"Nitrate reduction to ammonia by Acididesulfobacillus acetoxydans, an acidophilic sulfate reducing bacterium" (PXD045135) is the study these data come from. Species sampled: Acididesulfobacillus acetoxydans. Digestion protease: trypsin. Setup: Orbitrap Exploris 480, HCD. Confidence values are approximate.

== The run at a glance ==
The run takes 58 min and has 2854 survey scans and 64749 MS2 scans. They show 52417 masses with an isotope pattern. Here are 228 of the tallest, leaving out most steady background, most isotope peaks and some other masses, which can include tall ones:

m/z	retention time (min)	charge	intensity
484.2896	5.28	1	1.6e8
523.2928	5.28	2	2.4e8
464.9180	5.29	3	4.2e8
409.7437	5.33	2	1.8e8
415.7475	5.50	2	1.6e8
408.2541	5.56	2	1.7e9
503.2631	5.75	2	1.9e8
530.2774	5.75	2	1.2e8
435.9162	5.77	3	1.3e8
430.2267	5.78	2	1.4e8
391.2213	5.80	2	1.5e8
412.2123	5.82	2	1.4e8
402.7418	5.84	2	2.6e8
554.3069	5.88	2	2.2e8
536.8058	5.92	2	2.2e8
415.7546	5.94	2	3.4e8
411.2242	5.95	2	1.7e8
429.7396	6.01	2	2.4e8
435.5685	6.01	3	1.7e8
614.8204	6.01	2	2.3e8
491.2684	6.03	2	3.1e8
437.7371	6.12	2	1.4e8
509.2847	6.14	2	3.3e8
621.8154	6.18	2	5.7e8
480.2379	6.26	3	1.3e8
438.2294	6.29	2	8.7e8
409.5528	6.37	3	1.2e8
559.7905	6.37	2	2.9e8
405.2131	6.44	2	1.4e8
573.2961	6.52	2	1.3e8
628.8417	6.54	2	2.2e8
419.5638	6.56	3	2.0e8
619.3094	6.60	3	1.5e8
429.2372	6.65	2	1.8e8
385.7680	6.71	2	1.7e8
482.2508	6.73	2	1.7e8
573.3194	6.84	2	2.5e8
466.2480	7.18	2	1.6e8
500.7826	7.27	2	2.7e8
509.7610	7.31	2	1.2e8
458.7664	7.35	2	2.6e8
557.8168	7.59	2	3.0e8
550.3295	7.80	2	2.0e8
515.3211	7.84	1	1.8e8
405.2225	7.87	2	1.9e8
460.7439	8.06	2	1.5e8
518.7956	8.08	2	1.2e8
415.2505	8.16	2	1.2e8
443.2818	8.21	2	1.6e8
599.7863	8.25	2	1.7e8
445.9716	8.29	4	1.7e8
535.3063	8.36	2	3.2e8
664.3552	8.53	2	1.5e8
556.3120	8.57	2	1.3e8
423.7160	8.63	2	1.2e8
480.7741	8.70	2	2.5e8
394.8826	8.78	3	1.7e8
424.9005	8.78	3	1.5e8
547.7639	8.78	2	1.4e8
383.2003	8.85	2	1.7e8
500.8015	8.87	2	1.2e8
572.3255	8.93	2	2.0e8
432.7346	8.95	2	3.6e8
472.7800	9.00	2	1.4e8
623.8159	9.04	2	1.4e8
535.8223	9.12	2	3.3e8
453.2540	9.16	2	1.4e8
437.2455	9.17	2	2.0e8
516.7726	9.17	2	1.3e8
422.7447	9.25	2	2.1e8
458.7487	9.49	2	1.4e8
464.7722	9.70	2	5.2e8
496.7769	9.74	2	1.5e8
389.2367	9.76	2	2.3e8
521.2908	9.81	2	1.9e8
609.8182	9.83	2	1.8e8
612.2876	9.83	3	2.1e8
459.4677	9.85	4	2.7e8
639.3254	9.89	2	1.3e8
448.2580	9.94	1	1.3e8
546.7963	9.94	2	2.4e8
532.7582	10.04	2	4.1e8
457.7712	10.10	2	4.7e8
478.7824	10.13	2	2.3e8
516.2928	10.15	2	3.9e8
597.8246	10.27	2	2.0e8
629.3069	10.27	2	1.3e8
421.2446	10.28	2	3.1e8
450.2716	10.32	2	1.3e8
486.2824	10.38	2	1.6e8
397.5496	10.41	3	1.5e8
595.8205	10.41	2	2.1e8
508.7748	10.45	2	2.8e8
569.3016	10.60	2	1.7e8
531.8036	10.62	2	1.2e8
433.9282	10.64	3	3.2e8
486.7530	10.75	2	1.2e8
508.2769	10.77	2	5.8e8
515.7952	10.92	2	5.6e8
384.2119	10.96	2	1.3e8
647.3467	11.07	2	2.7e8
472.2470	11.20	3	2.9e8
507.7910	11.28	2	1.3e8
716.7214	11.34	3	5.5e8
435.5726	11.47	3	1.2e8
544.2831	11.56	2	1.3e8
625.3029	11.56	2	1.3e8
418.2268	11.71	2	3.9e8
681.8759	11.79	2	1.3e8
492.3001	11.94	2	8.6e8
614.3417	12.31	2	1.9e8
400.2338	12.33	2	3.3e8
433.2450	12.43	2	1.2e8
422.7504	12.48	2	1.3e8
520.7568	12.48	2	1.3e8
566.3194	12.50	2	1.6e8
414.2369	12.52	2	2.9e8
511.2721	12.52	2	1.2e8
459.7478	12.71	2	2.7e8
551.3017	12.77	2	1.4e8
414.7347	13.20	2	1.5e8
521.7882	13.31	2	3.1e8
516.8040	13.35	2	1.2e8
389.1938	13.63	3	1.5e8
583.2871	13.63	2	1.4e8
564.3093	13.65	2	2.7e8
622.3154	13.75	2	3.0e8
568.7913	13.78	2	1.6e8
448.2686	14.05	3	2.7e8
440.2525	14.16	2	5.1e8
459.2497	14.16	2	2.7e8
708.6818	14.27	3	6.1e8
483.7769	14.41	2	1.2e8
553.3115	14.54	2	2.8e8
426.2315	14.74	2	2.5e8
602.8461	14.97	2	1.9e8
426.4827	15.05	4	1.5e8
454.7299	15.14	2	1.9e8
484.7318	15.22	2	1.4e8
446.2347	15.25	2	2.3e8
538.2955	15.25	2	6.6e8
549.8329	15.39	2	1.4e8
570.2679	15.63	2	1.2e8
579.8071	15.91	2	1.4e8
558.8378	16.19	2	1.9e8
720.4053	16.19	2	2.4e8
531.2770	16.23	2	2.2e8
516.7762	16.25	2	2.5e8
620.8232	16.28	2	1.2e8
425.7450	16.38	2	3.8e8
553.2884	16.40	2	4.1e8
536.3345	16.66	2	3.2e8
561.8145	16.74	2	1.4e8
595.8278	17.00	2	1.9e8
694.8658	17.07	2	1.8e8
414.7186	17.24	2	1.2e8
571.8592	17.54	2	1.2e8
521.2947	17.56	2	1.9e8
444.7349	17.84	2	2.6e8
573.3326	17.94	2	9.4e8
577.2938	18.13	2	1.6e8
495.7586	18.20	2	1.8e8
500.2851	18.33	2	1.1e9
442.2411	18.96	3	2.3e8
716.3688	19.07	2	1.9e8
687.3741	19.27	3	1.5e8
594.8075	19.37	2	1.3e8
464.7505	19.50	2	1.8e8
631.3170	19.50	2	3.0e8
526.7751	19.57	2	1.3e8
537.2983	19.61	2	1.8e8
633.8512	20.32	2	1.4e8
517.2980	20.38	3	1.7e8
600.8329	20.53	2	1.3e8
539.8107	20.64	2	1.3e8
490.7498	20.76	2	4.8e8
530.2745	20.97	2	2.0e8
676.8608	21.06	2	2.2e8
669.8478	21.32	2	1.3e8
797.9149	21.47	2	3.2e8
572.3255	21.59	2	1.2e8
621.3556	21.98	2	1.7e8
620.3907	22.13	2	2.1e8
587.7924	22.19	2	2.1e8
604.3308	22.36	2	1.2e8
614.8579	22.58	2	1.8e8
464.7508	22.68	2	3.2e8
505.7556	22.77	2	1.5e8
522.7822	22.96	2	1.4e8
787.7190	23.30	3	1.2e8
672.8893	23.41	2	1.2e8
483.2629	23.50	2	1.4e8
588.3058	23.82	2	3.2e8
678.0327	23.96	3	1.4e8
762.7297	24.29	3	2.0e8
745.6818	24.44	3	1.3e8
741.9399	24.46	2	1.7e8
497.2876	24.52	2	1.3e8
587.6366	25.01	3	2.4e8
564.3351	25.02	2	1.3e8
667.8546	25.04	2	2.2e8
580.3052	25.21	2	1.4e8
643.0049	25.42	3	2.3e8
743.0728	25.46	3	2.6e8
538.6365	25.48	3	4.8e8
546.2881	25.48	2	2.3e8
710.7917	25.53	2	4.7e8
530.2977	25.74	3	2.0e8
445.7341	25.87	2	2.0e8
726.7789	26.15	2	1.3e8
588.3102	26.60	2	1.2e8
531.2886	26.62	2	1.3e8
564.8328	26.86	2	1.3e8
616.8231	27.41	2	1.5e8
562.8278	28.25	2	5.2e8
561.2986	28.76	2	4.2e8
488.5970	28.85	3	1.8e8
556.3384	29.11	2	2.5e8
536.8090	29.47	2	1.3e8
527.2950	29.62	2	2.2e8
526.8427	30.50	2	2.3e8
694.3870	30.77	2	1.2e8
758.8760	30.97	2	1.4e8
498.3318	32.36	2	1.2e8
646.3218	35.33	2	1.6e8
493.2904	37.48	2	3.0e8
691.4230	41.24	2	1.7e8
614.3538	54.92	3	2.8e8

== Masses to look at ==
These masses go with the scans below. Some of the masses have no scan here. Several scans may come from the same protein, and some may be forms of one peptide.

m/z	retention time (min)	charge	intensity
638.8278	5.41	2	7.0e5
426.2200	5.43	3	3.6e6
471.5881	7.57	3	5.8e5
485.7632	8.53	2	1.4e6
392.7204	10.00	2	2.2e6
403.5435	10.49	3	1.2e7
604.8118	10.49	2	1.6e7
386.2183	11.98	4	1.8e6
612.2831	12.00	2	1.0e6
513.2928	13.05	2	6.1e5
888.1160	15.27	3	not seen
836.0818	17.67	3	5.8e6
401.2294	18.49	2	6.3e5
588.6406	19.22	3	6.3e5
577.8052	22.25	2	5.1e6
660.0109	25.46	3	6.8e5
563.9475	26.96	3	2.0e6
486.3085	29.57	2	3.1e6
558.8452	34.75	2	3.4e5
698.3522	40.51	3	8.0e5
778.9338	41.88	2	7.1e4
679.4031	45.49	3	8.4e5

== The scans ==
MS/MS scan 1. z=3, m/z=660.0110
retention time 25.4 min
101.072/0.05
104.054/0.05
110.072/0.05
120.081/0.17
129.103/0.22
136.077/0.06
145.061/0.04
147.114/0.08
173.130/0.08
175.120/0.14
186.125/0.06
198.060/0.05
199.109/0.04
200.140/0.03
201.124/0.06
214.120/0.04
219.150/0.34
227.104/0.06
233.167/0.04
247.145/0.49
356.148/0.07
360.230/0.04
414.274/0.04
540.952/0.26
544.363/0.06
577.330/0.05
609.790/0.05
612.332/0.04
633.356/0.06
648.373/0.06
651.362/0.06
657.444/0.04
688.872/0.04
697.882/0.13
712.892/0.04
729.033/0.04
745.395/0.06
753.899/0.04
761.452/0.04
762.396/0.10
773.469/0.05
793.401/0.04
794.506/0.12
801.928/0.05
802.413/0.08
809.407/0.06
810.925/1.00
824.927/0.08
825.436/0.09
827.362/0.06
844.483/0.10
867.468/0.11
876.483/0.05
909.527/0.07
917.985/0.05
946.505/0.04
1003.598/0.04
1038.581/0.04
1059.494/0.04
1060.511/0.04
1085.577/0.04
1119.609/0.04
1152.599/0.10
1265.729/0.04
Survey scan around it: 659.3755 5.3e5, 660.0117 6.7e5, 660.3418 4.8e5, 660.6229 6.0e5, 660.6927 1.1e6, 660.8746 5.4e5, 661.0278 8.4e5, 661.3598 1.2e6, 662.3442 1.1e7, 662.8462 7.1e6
Ions assigned:
- 129.103: y1-H2O+
- 825.436: y14++ isotope
- 147.114: y1+
- 824.927: y14++
- 136.077: immonium Y
- 648.373: y6+
- 104.054: immonium M
- 101.072: immonium Q
- 577.330: y5+
- 876.483: y8+
- 414.274: y4+
- 145.061: b2+
- 761.452: y7+
Leading candidate: SGGQMDRIEKDIAYGPLK
Estimated confidence: high
Source protein: Stage 0 sporulation protein A homolog (DEACI_3348, A0A8S0W9K8)

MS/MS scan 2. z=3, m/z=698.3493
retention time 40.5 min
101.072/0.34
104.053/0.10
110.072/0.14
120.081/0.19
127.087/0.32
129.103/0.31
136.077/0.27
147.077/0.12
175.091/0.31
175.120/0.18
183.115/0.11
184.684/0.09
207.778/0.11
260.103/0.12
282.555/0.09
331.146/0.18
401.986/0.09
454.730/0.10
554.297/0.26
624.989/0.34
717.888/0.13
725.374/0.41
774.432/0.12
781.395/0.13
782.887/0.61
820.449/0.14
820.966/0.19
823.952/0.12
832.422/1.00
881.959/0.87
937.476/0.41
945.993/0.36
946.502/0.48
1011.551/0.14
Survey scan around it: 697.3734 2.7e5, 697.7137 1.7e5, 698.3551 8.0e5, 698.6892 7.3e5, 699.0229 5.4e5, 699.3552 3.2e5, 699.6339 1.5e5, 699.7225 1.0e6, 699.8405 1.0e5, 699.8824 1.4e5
Ions assigned:
- 832.422: y13++
- 881.959: y14++
- 782.887: y12++
- 946.502: y15++ isotope
- 937.476: y15-NH3++
- 725.374: y11++
- 945.993: y15++
- 101.072: immonium Q
- 175.091: a2+
- 136.077: immonium Y
- 554.297: y8++
- 331.146: b3+
- 175.120: y1+
- 104.053: immonium M
Leading candidate: AMQVVDNLDELEEYLRR
Estimated confidence: high
Source protein: Carbamoyl phosphate synthase large chain (carB, A0A8S0X3P5)

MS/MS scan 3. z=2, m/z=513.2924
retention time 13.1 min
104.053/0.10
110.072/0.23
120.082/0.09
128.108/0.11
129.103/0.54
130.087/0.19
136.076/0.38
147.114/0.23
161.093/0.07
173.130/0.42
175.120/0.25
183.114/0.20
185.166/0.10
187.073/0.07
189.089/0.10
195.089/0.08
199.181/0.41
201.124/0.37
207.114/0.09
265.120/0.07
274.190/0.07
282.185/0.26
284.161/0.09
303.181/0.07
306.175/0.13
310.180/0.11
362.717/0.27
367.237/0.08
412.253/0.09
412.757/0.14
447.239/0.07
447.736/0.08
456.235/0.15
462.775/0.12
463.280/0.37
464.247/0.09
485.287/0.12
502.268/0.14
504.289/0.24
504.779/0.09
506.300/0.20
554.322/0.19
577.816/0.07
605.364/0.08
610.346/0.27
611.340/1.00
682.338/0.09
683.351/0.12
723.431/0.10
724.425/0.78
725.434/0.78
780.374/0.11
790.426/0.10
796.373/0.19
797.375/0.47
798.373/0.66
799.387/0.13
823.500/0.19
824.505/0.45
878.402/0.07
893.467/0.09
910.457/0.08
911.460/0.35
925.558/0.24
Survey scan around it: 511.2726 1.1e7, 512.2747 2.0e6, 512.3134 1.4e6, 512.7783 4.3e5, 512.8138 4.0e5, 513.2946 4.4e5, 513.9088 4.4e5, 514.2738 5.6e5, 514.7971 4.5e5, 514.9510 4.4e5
Ions assigned:
- 175.120: y1+
- 504.289: precursor-H2O++
- 110.072: immonium H
- 462.775: y8++
- 189.089: b2+
- 284.161: b3-H2O+
- 504.779: precursor-NH3++
- 161.093: a2+
Leading candidate: TSIIGHELR
Estimated confidence: high
Source protein: dTDP-4-dehydrorhamnose reductase (DEACI_0990, A0A8S0XVH4)

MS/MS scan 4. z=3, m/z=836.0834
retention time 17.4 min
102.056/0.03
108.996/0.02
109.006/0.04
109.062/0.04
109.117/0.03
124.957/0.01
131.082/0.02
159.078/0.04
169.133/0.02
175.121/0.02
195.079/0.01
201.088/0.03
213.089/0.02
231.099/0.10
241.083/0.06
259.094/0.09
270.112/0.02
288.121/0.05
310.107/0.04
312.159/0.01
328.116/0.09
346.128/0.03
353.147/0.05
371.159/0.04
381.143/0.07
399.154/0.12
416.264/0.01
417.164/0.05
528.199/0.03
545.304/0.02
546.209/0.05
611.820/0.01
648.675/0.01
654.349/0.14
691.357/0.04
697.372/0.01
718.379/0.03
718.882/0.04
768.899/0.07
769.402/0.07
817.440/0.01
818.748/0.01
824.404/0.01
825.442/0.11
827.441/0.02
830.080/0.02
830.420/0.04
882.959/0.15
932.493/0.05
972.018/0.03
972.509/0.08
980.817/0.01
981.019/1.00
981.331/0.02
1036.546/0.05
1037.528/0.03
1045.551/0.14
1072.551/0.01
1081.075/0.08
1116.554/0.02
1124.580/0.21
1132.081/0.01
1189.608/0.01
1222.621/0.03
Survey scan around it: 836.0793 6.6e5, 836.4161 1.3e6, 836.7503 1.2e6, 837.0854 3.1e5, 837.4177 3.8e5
Ions assigned:
- 981.019: y17++
- 1124.580: y20++
- 882.959: y15++
- 1045.551: y18++
- 399.154: b4-H2O+
- 825.442: y14++
- 231.099: a2+
- 259.094: b2+
- 328.116: b3-H2O+
- 1081.075: y19++
- 972.509: y17-NH3++
- 769.402: y13++ isotope
- 768.899: y13++
- 241.083: b2-H2O+
- 288.121: internal ESA
- 932.493: y16++
- 1036.546: y18-H2O++
- 417.164: b4+
- 546.209: b5+
- 159.078: internal SA
- 718.882: y12++ isotope
- 830.420: precursor-NH3+++
- 718.379: y12++
- 528.199: b5-H2O+
- 201.088: internal AE
- 1222.621: y10+
- 102.056: a1+
- 346.128: b3+
- 972.018: y17-H2O++
- 175.121: y1+
- 830.080: precursor-H2O+++
- 545.304: y4+
- 270.112: internal ESA-H2O
- 131.082: internal SA-CO
- 312.159: internal PVD
- 416.264: y3+
- 1072.551: y19-NH3++
- 611.820: y10++
Leading candidate: EESAEPVDLTGRPISNHEELQR
Estimated confidence: very high
Source protein: NTF2-like domain protein (DEACI_2452, A0A8S0VXC6)

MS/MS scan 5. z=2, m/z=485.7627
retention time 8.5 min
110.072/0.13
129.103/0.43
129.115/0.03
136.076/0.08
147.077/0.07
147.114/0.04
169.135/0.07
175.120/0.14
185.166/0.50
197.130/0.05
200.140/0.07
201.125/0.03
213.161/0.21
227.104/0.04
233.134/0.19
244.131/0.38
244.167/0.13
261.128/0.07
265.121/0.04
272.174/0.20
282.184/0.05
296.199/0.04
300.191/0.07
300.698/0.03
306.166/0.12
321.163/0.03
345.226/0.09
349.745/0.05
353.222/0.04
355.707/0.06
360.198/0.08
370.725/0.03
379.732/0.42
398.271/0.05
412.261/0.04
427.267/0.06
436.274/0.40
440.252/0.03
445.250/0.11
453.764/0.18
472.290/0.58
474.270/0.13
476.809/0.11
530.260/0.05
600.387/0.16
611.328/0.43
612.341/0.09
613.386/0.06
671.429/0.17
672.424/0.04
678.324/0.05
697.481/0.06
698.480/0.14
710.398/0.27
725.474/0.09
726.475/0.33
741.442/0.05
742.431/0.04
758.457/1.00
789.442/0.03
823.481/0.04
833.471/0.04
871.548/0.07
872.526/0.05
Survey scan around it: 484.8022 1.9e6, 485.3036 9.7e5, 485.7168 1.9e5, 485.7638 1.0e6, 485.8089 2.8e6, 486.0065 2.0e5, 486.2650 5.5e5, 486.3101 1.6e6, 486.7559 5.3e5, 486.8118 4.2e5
Ions assigned:
- 611.328: y5+
- 710.398: y6+
- 233.134: a2+
- 453.764: precursor-CH4SO++
- 175.120: y1+
- 110.072: immonium H
- 474.270: y4+
- 306.166: y5++
- 345.226: y3+
- 360.198: b3+
- 261.128: b2+
- 197.130: b2-CH4SO+
- 296.199: b3-CH4SO+
- 823.481: y7+
- 129.115: immonium R
Leading candidate: M(ox)LVHEGLR
Estimated confidence: very high
Source protein: Beta-lactamase domain-containing protein (DEACI_1881, A0A8S0W320)
Probable second peptide in the scan: VLSAKPLSR, charge 2, m/z 485.81; its peaks: b2+ 213.161, b3+ 300.191, y4+ 472.290, y5+ 600.387, y7+ 758.457

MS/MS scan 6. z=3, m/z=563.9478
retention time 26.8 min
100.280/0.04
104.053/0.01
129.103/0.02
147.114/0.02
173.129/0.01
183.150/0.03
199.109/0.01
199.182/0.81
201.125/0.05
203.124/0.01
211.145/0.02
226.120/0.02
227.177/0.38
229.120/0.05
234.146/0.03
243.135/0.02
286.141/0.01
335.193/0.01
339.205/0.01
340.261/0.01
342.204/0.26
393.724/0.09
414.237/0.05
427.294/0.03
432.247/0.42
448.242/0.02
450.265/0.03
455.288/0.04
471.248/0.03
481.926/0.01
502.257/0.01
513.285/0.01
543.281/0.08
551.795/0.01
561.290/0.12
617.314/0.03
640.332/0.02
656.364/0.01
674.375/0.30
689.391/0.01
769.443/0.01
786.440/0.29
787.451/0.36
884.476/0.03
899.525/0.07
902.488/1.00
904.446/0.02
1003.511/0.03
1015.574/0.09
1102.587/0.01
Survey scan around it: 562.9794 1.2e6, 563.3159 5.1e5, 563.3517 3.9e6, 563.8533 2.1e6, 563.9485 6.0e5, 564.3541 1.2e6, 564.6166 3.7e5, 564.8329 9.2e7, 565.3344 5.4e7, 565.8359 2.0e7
Ions assigned:
- 674.375: y5+
- 543.281: y9-NH3++
- 1003.511: y8+
- 617.314: y10++
- 904.446: y7+
- 104.053: immonium M
- 481.926: y12+++
- 551.795: y9++
- 502.257: y8++
- 1102.587: y9+
- 656.364: y5-H2O+
Leading candidate: MDPIMVVDDEEKIR
Estimated confidence: high
Source protein: Stage 0 sporulation protein A homolog (DEACI_3348, A0A8S0W9K8)
Probable second peptide in the scan: LIDILEPTSK, charge 2, m/z 564.83; its peaks: y1+ 147.114, b2+ 227.177, y2+ 234.146, y3+ 335.193, b3+ 342.204, y4+ 432.247, b4+ 455.288, y5+ 561.290, y8+ 902.488, y9+ 1015.574

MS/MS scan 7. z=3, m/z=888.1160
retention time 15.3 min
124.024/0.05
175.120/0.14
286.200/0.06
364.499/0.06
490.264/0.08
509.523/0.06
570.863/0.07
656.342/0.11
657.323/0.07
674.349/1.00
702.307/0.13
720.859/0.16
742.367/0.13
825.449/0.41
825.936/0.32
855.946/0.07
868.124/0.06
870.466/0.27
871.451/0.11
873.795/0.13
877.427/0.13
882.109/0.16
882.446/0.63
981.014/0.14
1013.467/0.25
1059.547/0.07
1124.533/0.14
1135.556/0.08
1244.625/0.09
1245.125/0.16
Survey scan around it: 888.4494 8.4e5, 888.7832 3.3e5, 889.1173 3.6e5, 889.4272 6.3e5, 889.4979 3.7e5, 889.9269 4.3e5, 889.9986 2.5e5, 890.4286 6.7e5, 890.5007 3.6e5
Relative to scan 4, this peptide measures about 156.10 Da heavier. Recurring here: that scan's y1+, y14++ and y17++. Moved by the same mass: that scan's b5+ to 702.307 (b6+ here).
Ions assigned:
- 674.349: y5+
- 882.446: precursor-NH3+++
- 825.449: y14++
- 825.936: b15++
- 1013.467: b9+
- 720.859: b13++
- 1245.125: y22-NH3++
- 882.109: precursor-H2O+++
- 175.120: y1+
- 981.014: y17++
- 702.307: b6+
- 656.342: y5-H2O+
- 1244.625: b22++
- 657.323: y5-NH3+
Leading candidate: REESAEPVDLTGRPISNHEELQR
Estimated confidence: high
Source protein: NTF2-like domain protein (DEACI_2452, A0A8S0VXC6)

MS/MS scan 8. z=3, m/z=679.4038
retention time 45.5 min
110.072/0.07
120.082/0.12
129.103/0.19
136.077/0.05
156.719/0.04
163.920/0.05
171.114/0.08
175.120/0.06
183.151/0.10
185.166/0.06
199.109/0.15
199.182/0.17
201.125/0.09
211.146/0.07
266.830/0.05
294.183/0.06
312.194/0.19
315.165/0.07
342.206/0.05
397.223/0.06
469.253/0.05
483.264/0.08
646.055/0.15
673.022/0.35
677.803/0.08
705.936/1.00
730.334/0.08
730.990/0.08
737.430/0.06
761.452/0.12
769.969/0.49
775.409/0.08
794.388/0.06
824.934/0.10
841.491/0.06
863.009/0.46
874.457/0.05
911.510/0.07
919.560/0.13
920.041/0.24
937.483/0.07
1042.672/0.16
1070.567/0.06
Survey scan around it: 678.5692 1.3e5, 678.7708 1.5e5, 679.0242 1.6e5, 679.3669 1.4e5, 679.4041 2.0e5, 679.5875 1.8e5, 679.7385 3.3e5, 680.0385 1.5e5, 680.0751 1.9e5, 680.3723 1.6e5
Ions assigned:
- 705.936: y13++
- 769.969: y14++
- 863.009: y15++
- 312.194: b3+
- 1042.672: y9+
- 199.109: b2+
- 919.560: y16++
- 761.452: y14-NH3++
- 120.082: immonium F
- 183.151: internal PL-CO
- 171.114: a2+
- 211.146: internal PL
- 294.183: b3-H2O+
- 175.120: y1+
Leading candidate: TPLWQPGTLLAGFRLPLR
Estimated confidence: high
Source protein: Aerobic-type carbon monoxide dehydrogenase, middle subunit CoxM/CutM-like protein (DEACI_0283, A0A8S0X176)

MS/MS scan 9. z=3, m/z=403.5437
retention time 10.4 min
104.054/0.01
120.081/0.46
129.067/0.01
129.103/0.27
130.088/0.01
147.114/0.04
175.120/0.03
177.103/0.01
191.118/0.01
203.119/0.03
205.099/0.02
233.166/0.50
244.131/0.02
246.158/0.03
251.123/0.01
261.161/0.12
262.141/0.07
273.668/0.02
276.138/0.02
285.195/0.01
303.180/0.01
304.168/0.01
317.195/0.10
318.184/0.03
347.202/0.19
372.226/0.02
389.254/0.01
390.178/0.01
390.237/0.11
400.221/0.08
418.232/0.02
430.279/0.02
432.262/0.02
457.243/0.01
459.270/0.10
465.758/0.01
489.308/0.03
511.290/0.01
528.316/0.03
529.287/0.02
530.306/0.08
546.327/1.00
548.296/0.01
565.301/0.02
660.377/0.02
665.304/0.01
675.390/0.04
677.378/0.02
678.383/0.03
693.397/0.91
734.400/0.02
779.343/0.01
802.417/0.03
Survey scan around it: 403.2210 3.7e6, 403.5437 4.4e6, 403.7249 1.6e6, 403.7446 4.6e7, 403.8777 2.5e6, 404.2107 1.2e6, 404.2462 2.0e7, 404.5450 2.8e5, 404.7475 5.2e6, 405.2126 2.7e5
Ions assigned:
- 120.081: immonium F
- 317.195: y3+
- 246.158: y2+
- 802.417: y7+
- 175.120: y1+
- 430.279: y4+
- 251.123: a2+
- 457.243: y8-NH3++
- 465.758: y8++
- 665.304: b5+
- 390.178: b6++
- 779.343: b6+
- 104.054: immonium M
Leading candidate: FMKEENIAAR
Estimated confidence: very high
Source protein: Beta-lactamase domain-containing protein (DEACI_1881, A0A8S0W320)
Probable second peptide in the scan: IFGVKDK, charge 2, m/z 403.74; its peaks: y1+ 147.114, b2+ 261.161, y2+ 262.141, b3+ 318.184, y3+ 390.237, y4+ 489.308, y5+ 546.327, b6+ 660.377, y6+ 693.397

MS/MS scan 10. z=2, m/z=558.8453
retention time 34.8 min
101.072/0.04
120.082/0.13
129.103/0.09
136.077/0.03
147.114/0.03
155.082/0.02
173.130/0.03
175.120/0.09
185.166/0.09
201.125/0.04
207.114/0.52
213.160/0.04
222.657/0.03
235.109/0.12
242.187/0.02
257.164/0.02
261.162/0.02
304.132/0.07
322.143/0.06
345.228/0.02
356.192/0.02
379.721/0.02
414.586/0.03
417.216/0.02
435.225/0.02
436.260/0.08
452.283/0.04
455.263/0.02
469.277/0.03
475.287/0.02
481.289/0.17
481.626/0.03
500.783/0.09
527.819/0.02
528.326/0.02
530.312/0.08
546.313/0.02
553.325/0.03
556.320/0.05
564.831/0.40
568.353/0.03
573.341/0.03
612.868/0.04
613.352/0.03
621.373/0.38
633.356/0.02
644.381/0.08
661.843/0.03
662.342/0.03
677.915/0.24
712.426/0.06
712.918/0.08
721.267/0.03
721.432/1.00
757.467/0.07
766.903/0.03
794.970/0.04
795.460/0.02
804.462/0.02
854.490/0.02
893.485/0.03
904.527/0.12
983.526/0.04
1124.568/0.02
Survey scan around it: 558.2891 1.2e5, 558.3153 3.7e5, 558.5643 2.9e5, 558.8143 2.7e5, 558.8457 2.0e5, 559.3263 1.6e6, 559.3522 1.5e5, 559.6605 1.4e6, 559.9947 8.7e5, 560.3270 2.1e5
Ions assigned:
- 120.082: immonium F
- 904.527: y8+
- 175.120: y1+
- 185.166: a2+
- 644.381: y6+
- 757.467: y7+
- 556.320: y5-NH3+
- 213.160: b2+
- 573.341: y5+
- 345.228: y3+
Leading candidate: LVFLAVEGLR
Estimated confidence: high
Source protein: Zinc metalloprotease (DEACI_1769, A0A8S0XCK0)

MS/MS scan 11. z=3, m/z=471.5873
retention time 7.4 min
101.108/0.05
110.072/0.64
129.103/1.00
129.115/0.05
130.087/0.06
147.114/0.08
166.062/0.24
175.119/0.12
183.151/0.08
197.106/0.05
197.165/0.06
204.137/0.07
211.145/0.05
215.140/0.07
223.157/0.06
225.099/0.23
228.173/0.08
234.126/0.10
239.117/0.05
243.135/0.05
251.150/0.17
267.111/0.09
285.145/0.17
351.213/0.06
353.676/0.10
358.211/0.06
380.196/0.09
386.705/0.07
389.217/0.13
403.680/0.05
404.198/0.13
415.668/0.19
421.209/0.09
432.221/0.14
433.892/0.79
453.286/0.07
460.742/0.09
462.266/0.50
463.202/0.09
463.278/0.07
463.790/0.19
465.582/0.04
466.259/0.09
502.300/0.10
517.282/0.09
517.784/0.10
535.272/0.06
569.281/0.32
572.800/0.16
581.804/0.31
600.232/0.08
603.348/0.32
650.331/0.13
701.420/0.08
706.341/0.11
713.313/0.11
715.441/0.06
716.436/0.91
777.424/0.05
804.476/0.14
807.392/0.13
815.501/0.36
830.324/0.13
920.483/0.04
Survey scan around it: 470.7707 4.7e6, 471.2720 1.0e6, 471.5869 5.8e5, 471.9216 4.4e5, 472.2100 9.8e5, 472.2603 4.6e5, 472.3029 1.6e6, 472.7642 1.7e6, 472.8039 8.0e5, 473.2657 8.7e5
Ions assigned:
- 433.892: y10+++
- 110.072: immonium H
- 569.281: y4+
- 581.804: y9++
- 285.145: y4++
- 251.150: b2+
- 572.800: y9-H2O++
- 432.221: y3+
- 404.198: y6++
- 807.392: y6+
- 650.331: y10++
- 175.119: y1+
- 706.341: y5+
- 517.784: y8++ isotope
- 353.676: y5++
- 380.196: b3+
- 517.282: y8++
- 460.742: y7++
- 223.157: a2+
- 129.115: immonium R
- 465.582: precursor-H2O+++
Leading candidate: IHELLTHHQER
Estimated confidence: very high
Source protein: Beta-lactamase domain-containing protein (DEACI_1881, A0A8S0W320)
Probable second peptide in the scan: KVITIGQGK, charge 2, m/z 472.30; its peaks: y1+ 147.114, y2+ 204.137, b2+ 228.173, y4+ 389.217, y5+ 502.300, y6+ 603.348, y7+ 716.436, y8+ 815.501

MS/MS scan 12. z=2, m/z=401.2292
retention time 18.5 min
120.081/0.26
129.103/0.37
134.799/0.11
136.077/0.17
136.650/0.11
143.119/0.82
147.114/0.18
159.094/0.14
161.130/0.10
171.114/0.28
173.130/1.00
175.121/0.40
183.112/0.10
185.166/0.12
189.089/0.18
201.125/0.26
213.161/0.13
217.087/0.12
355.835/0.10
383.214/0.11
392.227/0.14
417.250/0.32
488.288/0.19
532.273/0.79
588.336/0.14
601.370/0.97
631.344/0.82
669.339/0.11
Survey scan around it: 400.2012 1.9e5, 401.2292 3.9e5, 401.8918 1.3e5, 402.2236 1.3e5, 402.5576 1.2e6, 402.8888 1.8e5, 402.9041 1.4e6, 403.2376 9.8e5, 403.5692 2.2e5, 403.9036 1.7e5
Ions assigned:
- 143.119: a2+
- 631.344: y5+
- 532.273: y4+
- 175.121: y1+
- 417.250: y3+
- 171.114: b2+
- 392.227: precursor-H2O++
- 213.161: internal LV
- 185.166: internal LV-CO
Leading candidate: GLVDLER
Estimated confidence: moderate
Source protein: Carbamoyl phosphate synthase large chain (carB, A0A8S0X3P5), if the peptide is right

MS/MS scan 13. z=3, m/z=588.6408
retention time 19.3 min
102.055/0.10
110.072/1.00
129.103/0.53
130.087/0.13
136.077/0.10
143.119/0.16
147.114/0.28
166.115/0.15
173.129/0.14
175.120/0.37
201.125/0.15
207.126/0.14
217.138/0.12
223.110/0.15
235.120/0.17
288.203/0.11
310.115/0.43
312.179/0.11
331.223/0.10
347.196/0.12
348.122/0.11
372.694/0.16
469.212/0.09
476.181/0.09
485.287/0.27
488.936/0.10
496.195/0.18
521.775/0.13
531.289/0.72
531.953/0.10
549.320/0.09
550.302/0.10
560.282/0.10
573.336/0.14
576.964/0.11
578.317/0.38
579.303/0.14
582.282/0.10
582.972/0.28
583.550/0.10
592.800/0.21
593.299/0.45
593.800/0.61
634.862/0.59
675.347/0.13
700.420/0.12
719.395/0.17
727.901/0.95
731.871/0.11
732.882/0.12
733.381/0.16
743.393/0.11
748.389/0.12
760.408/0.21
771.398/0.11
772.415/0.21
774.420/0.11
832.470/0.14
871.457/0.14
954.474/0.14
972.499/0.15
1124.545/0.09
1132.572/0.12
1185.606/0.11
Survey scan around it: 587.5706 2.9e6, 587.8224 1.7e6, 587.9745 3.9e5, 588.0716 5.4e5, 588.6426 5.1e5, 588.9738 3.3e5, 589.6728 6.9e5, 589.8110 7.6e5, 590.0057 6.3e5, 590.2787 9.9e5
Ions assigned:
- 110.072: immonium H
- 727.901: y12++
- 531.289: y13+++
- 634.862: y11++
- 310.115: b3+
- 578.317: y10++
- 175.120: y1+
- 582.972: precursor-NH3+++
- 496.195: b4+
- 719.395: y12-NH3++
- 166.115: y2++
- 521.775: y9++
- 331.223: y2+
Leading candidate: DGHWLLTSHSLADRR
Estimated confidence: high
Source protein: CRISPR-associated HD domain protein (DEACI_0124, A0A8S0WQS3)

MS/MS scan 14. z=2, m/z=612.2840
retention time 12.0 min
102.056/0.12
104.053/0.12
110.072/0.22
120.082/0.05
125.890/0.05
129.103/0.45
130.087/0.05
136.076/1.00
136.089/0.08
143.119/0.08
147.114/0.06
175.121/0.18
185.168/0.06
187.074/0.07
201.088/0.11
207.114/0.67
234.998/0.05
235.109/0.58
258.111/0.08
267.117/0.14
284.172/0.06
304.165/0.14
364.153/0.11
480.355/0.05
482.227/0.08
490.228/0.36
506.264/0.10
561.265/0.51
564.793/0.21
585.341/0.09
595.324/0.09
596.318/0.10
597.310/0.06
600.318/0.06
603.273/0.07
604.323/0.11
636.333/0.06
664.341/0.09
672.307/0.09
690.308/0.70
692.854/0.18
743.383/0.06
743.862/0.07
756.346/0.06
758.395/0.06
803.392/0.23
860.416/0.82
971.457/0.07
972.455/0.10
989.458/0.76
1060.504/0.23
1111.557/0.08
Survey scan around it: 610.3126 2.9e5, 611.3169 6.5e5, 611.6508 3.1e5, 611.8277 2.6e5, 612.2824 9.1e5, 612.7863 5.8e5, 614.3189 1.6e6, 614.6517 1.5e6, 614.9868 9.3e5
Ions assigned:
- 136.076: immonium Y
- 860.416: y8+
- 989.458: y9+
- 690.308: y6+
- 207.114: a2+
- 235.109: b2+
- 561.265: y5+
- 490.228: y4+
- 1060.504: y10+
- 803.392: y7+
- 175.121: y1+
- 304.165: y2+
- 102.056: immonium E
- 201.088: internal AE
- 364.153: b3+
- 258.111: internal AEG
- 187.074: internal EG
- 971.457: y9-H2O+
- 603.273: precursor-H2O++
Leading candidate: YAEGLEAGEER
Estimated confidence: very high
Source protein: CRISPR-associated HD domain protein (DEACI_0124, A0A8S0WQS3)

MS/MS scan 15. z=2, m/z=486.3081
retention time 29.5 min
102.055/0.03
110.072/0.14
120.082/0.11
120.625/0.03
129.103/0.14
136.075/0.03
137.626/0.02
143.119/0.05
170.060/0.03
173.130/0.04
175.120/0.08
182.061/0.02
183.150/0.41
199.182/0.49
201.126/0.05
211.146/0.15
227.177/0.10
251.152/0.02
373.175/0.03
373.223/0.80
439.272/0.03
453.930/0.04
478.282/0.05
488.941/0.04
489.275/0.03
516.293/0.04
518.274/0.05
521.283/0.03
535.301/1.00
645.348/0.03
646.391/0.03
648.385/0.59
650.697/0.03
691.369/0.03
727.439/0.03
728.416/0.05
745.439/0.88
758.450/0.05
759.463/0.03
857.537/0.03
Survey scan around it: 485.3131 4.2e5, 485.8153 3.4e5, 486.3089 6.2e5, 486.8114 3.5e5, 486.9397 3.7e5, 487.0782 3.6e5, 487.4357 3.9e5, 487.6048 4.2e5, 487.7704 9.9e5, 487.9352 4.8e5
Ions assigned:
- 535.301: y5+
- 745.439: y7+
- 373.223: y7++
- 648.385: y6+
- 199.182: a2+
- 183.150: internal IP-CO
- 211.146: internal IP
- 120.082: immonium F
- 227.177: b2+
- 175.120: y1+
- 518.274: y5-NH3+
- 478.282: y4+
- 728.416: y7-NH3+
Leading candidate: LIPLGGFVR
Estimated confidence: very high
Source protein: Zinc metalloprotease (DEACI_1769, A0A8S0XCK0)

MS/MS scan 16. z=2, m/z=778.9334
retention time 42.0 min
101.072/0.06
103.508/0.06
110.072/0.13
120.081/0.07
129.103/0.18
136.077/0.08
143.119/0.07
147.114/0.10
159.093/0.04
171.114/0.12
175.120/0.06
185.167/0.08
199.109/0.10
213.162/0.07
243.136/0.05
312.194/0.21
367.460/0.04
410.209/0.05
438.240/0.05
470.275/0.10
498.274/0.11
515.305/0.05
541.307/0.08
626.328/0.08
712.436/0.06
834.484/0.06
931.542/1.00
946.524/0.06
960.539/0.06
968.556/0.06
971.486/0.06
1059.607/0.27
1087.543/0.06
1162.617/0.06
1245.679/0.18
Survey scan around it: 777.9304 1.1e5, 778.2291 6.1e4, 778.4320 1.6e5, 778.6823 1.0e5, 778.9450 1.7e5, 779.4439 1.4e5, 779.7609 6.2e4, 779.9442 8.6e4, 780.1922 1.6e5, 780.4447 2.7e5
Compared with scan 8, the neutral mass is about 479.34 Da lighter. Recurring here: scan 8's b2+, b3+ and y1+.
Ions assigned:
- 931.542: y9+
- 1059.607: y10+
- 312.194: b3+
- 1245.679: y11+
- 171.114: a2+
- 498.274: b4+
- 470.275: a4+
- 199.109: b2+
- 626.328: b5+
- 120.081: immonium F
- 101.072: immonium Q
- 834.484: y8+
- 175.120: y1+
- 159.093: immonium W
Leading candidate: TPLWQPGTLLAGFR
Estimated confidence: high
Source protein: Aerobic-type carbon monoxide dehydrogenase, middle subunit CoxM/CutM-like protein (DEACI_0283, A0A8S0X176)

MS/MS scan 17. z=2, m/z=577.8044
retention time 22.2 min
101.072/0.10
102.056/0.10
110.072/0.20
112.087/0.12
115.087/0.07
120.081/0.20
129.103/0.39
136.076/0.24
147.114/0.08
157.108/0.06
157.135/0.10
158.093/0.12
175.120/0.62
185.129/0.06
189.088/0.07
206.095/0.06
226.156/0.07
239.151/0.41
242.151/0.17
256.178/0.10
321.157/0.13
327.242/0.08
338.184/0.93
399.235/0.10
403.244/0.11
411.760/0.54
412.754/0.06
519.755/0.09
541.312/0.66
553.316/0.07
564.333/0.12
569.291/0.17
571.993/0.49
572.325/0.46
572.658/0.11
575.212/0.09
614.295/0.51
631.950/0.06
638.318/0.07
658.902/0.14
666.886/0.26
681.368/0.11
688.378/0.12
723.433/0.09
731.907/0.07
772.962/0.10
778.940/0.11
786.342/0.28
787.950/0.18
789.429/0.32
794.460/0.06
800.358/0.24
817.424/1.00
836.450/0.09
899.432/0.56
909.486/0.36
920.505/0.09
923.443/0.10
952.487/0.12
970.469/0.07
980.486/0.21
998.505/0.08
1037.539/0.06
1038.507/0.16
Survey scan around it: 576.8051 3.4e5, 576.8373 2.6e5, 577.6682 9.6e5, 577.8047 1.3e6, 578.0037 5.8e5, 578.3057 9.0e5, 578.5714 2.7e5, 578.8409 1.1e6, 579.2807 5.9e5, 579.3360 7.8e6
Ions assigned:
- 817.424: b7+
- 338.184: y2+
- 541.312: b5+
- 175.120: y1+
- 899.432: y7+
- 614.295: y4+
- 239.151: b2-NH3+
- 789.429: a7+
- 786.342: y6+
- 136.076: immonium Y
- 980.486: b8+
- 120.081: immonium F
- 569.291: precursor-NH3++
- 1038.507: y8-NH3+
- 321.157: y2-NH3+
- 952.487: a8+
- 158.093: y1-NH3+
- 112.087: immonium R-NH3
- 688.378: b6+
- 102.056: immonium E
- 256.178: b2+
- 519.755: y8-NH3++
- 157.108: y1-H2O+
Leading candidate: VRLGDFEYR
Estimated confidence: very high
Source protein: Beta-lactamase domain-containing protein (DEACI_1881, A0A8S0W320)
Probable second peptide in the scan: RIEPGQLDQLLHRR, charge 3, m/z 577.67; its peaks: b3+ 399.235, b5+ 553.316, b6+ 681.368, b7+ 794.460, b8+ 909.486, b9+ 1037.539

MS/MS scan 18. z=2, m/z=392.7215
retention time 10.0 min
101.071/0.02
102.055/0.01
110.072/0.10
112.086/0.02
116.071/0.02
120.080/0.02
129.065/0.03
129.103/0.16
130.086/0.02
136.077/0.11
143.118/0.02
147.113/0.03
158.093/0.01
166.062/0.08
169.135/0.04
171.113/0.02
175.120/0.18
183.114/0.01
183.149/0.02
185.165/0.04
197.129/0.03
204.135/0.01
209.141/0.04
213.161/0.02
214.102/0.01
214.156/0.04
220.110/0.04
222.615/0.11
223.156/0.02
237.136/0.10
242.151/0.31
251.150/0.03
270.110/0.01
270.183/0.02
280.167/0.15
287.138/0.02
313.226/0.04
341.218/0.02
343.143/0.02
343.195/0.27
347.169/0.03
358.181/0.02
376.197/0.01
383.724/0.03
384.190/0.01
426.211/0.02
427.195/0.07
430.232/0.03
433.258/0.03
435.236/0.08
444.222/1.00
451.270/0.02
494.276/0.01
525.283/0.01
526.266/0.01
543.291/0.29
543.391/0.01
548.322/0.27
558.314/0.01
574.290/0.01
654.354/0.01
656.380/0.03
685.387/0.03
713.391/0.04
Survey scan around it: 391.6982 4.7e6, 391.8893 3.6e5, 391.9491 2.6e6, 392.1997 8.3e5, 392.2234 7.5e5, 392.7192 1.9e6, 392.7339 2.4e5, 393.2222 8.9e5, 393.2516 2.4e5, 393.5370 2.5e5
Ions assigned:
- 444.222: y4+
- 242.151: b3+
- 543.291: y5+
- 175.120: y1+
- 222.615: y4++
- 427.195: y4-NH3+
- 185.165: internal IV-CO
- 214.156: a3+
- 313.226: a4+
- 713.391: y7+
- 169.135: internal VP-CO
- 197.129: internal VP
- 656.380: y6+
- 347.169: y3+
- 129.065: b2+
- 171.113: internal GI
- 213.161: internal IV
- 426.211: y4-H2O+
- 270.183: internal GIV
- 341.218: b4+
- 101.071: a2+
- 112.086: immonium R-NH3
- 143.118: internal GI-CO
- 214.102: y4-NH3++
- 270.110: internal PGD
- 526.266: y5-NH3+
- 525.283: y5-H2O+
- 158.093: y1-NH3+
Leading candidate: AGIVPGDR
Estimated confidence: very high
Source protein: Zinc metalloprotease (DEACI_1769, A0A8S0XCK0)

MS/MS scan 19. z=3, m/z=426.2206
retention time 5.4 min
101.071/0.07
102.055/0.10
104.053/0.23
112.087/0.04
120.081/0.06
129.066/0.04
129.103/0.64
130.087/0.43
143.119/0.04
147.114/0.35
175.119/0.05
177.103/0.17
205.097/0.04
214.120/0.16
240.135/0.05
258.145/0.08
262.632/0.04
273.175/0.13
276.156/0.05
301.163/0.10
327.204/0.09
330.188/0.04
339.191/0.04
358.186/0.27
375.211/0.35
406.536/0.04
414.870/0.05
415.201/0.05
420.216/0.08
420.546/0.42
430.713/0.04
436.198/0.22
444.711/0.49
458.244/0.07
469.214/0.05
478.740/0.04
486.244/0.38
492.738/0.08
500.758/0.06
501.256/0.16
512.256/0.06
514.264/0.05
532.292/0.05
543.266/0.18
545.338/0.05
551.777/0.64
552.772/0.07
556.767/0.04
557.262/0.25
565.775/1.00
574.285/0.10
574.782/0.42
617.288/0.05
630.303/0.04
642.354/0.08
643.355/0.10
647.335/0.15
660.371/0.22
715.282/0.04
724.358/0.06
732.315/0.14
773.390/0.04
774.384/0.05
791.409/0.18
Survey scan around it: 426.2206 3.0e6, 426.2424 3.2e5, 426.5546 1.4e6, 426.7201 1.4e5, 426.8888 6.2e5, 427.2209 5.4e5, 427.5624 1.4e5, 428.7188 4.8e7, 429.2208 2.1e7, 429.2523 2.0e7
Ions assigned:
- 565.775: b10++
- 551.777: y10-H2O++
- 129.103: y1-H2O+
- 444.711: b8++
- 130.087: y1-NH3+
- 420.546: precursor-NH3+++
- 486.244: b5+
- 147.114: y1+
- 358.186: b4+
- 557.262: b10-NH3++
- 104.053: immonium M
- 660.371: y5+
- 436.198: b8-NH3++
- 791.409: y6+
- 501.256: b9++
- 732.315: b7+
- 273.175: y4++
- 301.163: b3+
- 102.055: immonium E
- 642.354: y5-H2O+
- 258.145: y2-H2O+
- 492.738: b9-NH3++
- 420.216: precursor-H2O+++
- 101.071: immonium Q
- 545.338: y4+
- 774.384: y6-NH3+
- 469.214: b5-NH3+
- 617.288: b6+
- 276.156: y2+
- 514.264: internal DRIE
- 330.188: a4+
- 556.767: b10-H2O++
- 715.282: b7-NH3+
- 112.087: immonium R-NH3
Leading candidate: RSGGQMDRIEK
Estimated confidence: very high
Source protein: Stage 0 sporulation protein A homolog (DEACI_3348, A0A8S0W9K8)

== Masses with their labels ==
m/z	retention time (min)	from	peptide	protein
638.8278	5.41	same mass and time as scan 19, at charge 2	RSGGQMDRIEK	Stage 0 sporulation protein A homolog (A0A8S0W9K8)
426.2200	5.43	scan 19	RSGGQMDRIEK	Stage 0 sporulation protein A homolog (A0A8S0W9K8)
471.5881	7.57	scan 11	IHELLTHHQER	Beta-lactamase domain-containing protein (A0A8S0W320)
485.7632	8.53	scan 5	M(ox)LVHEGLR	Beta-lactamase domain-containing protein (A0A8S0W320)
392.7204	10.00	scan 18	AGIVPGDR	Zinc metalloprotease (A0A8S0XCK0)
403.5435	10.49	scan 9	FMKEENIAAR	Beta-lactamase domain-containing protein (A0A8S0W320)
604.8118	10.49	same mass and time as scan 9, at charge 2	FMKEENIAAR	Beta-lactamase domain-containing protein (A0A8S0W320)
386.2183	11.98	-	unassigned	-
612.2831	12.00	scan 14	YAEGLEAGEER	CRISPR-associated HD domain protein (A0A8S0WQS3)
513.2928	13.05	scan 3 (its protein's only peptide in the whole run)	TSIIGHELR	dTDP-4-dehydrorhamnose reductase (A0A8S0XVH4) (rests on one peptide)
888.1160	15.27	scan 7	REESAEPVDLTGRPISNHEELQR	NTF2-like domain protein (A0A8S0VXC6)
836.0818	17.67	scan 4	EESAEPVDLTGRPISNHEELQR	NTF2-like domain protein (A0A8S0VXC6)
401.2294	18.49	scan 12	GLVDLER (uncertain)	carB, if the peptide is right
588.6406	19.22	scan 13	DGHWLLTSHSLADRR	CRISPR-associated HD domain protein (A0A8S0WQS3)
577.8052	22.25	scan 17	VRLGDFEYR	Beta-lactamase domain-containing protein (A0A8S0W320)
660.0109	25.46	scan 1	SGGQMDRIEKDIAYGPLK	Stage 0 sporulation protein A homolog (A0A8S0W9K8)
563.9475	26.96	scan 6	MDPIMVVDDEEKIR	Stage 0 sporulation protein A homolog (A0A8S0W9K8)
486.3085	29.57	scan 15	LIPLGGFVR	Zinc metalloprotease (A0A8S0XCK0)
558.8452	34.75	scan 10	LVFLAVEGLR	Zinc metalloprotease (A0A8S0XCK0)
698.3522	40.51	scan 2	AMQVVDNLDELEEYLRR	carB
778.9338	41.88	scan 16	TPLWQPGTLLAGFR	Aerobic-type carbon monoxide dehydrogenase, middle subunit CoxM/CutM-like protein (A0A8S0X176)
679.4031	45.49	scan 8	TPLWQPGTLLAGFRLPLR	Aerobic-type carbon monoxide dehydrogenase, middle subunit CoxM/CutM-like protein (A0A8S0X176)

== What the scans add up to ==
- Scans 1, 6 and 19: 3 peptides of Stage 0 sporulation protein A homolog (DEACI_3348, A0A8S0W9K8). These scans cover residues 1-14 and 118-136 of its 227 residues.
- Scans 4 and 7: 2 peptides of NTF2-like domain protein (DEACI_2452, A0A8S0VXC6). These scans cover residues 136-158 of its 325 residues.
- Scans 5, 9, 11 and 17: 4 peptides of Beta-lactamase domain-containing protein (DEACI_1881, A0A8S0W320). These scans cover residues 1-8, 53-62, 159-167 and 247-257 of its 323 residues.
- Scans 8 and 16: 2 peptides of Aerobic-type carbon monoxide dehydrogenase, middle subunit CoxM/CutM-like protein (DEACI_0283, A0A8S0X176). These scans cover residues 149-166 of its 293 residues.
- Scans 10, 15 and 18: 3 peptides of Zinc metalloprotease (DEACI_1769, A0A8S0XCK0). These scans cover residues 58-66, 148-155 and 305-314 of its 354 residues.
- Scans 13 and 14: 2 peptides of CRISPR-associated HD domain protein (DEACI_0124, A0A8S0WQS3). These scans cover residues 346-371 of its 783 residues.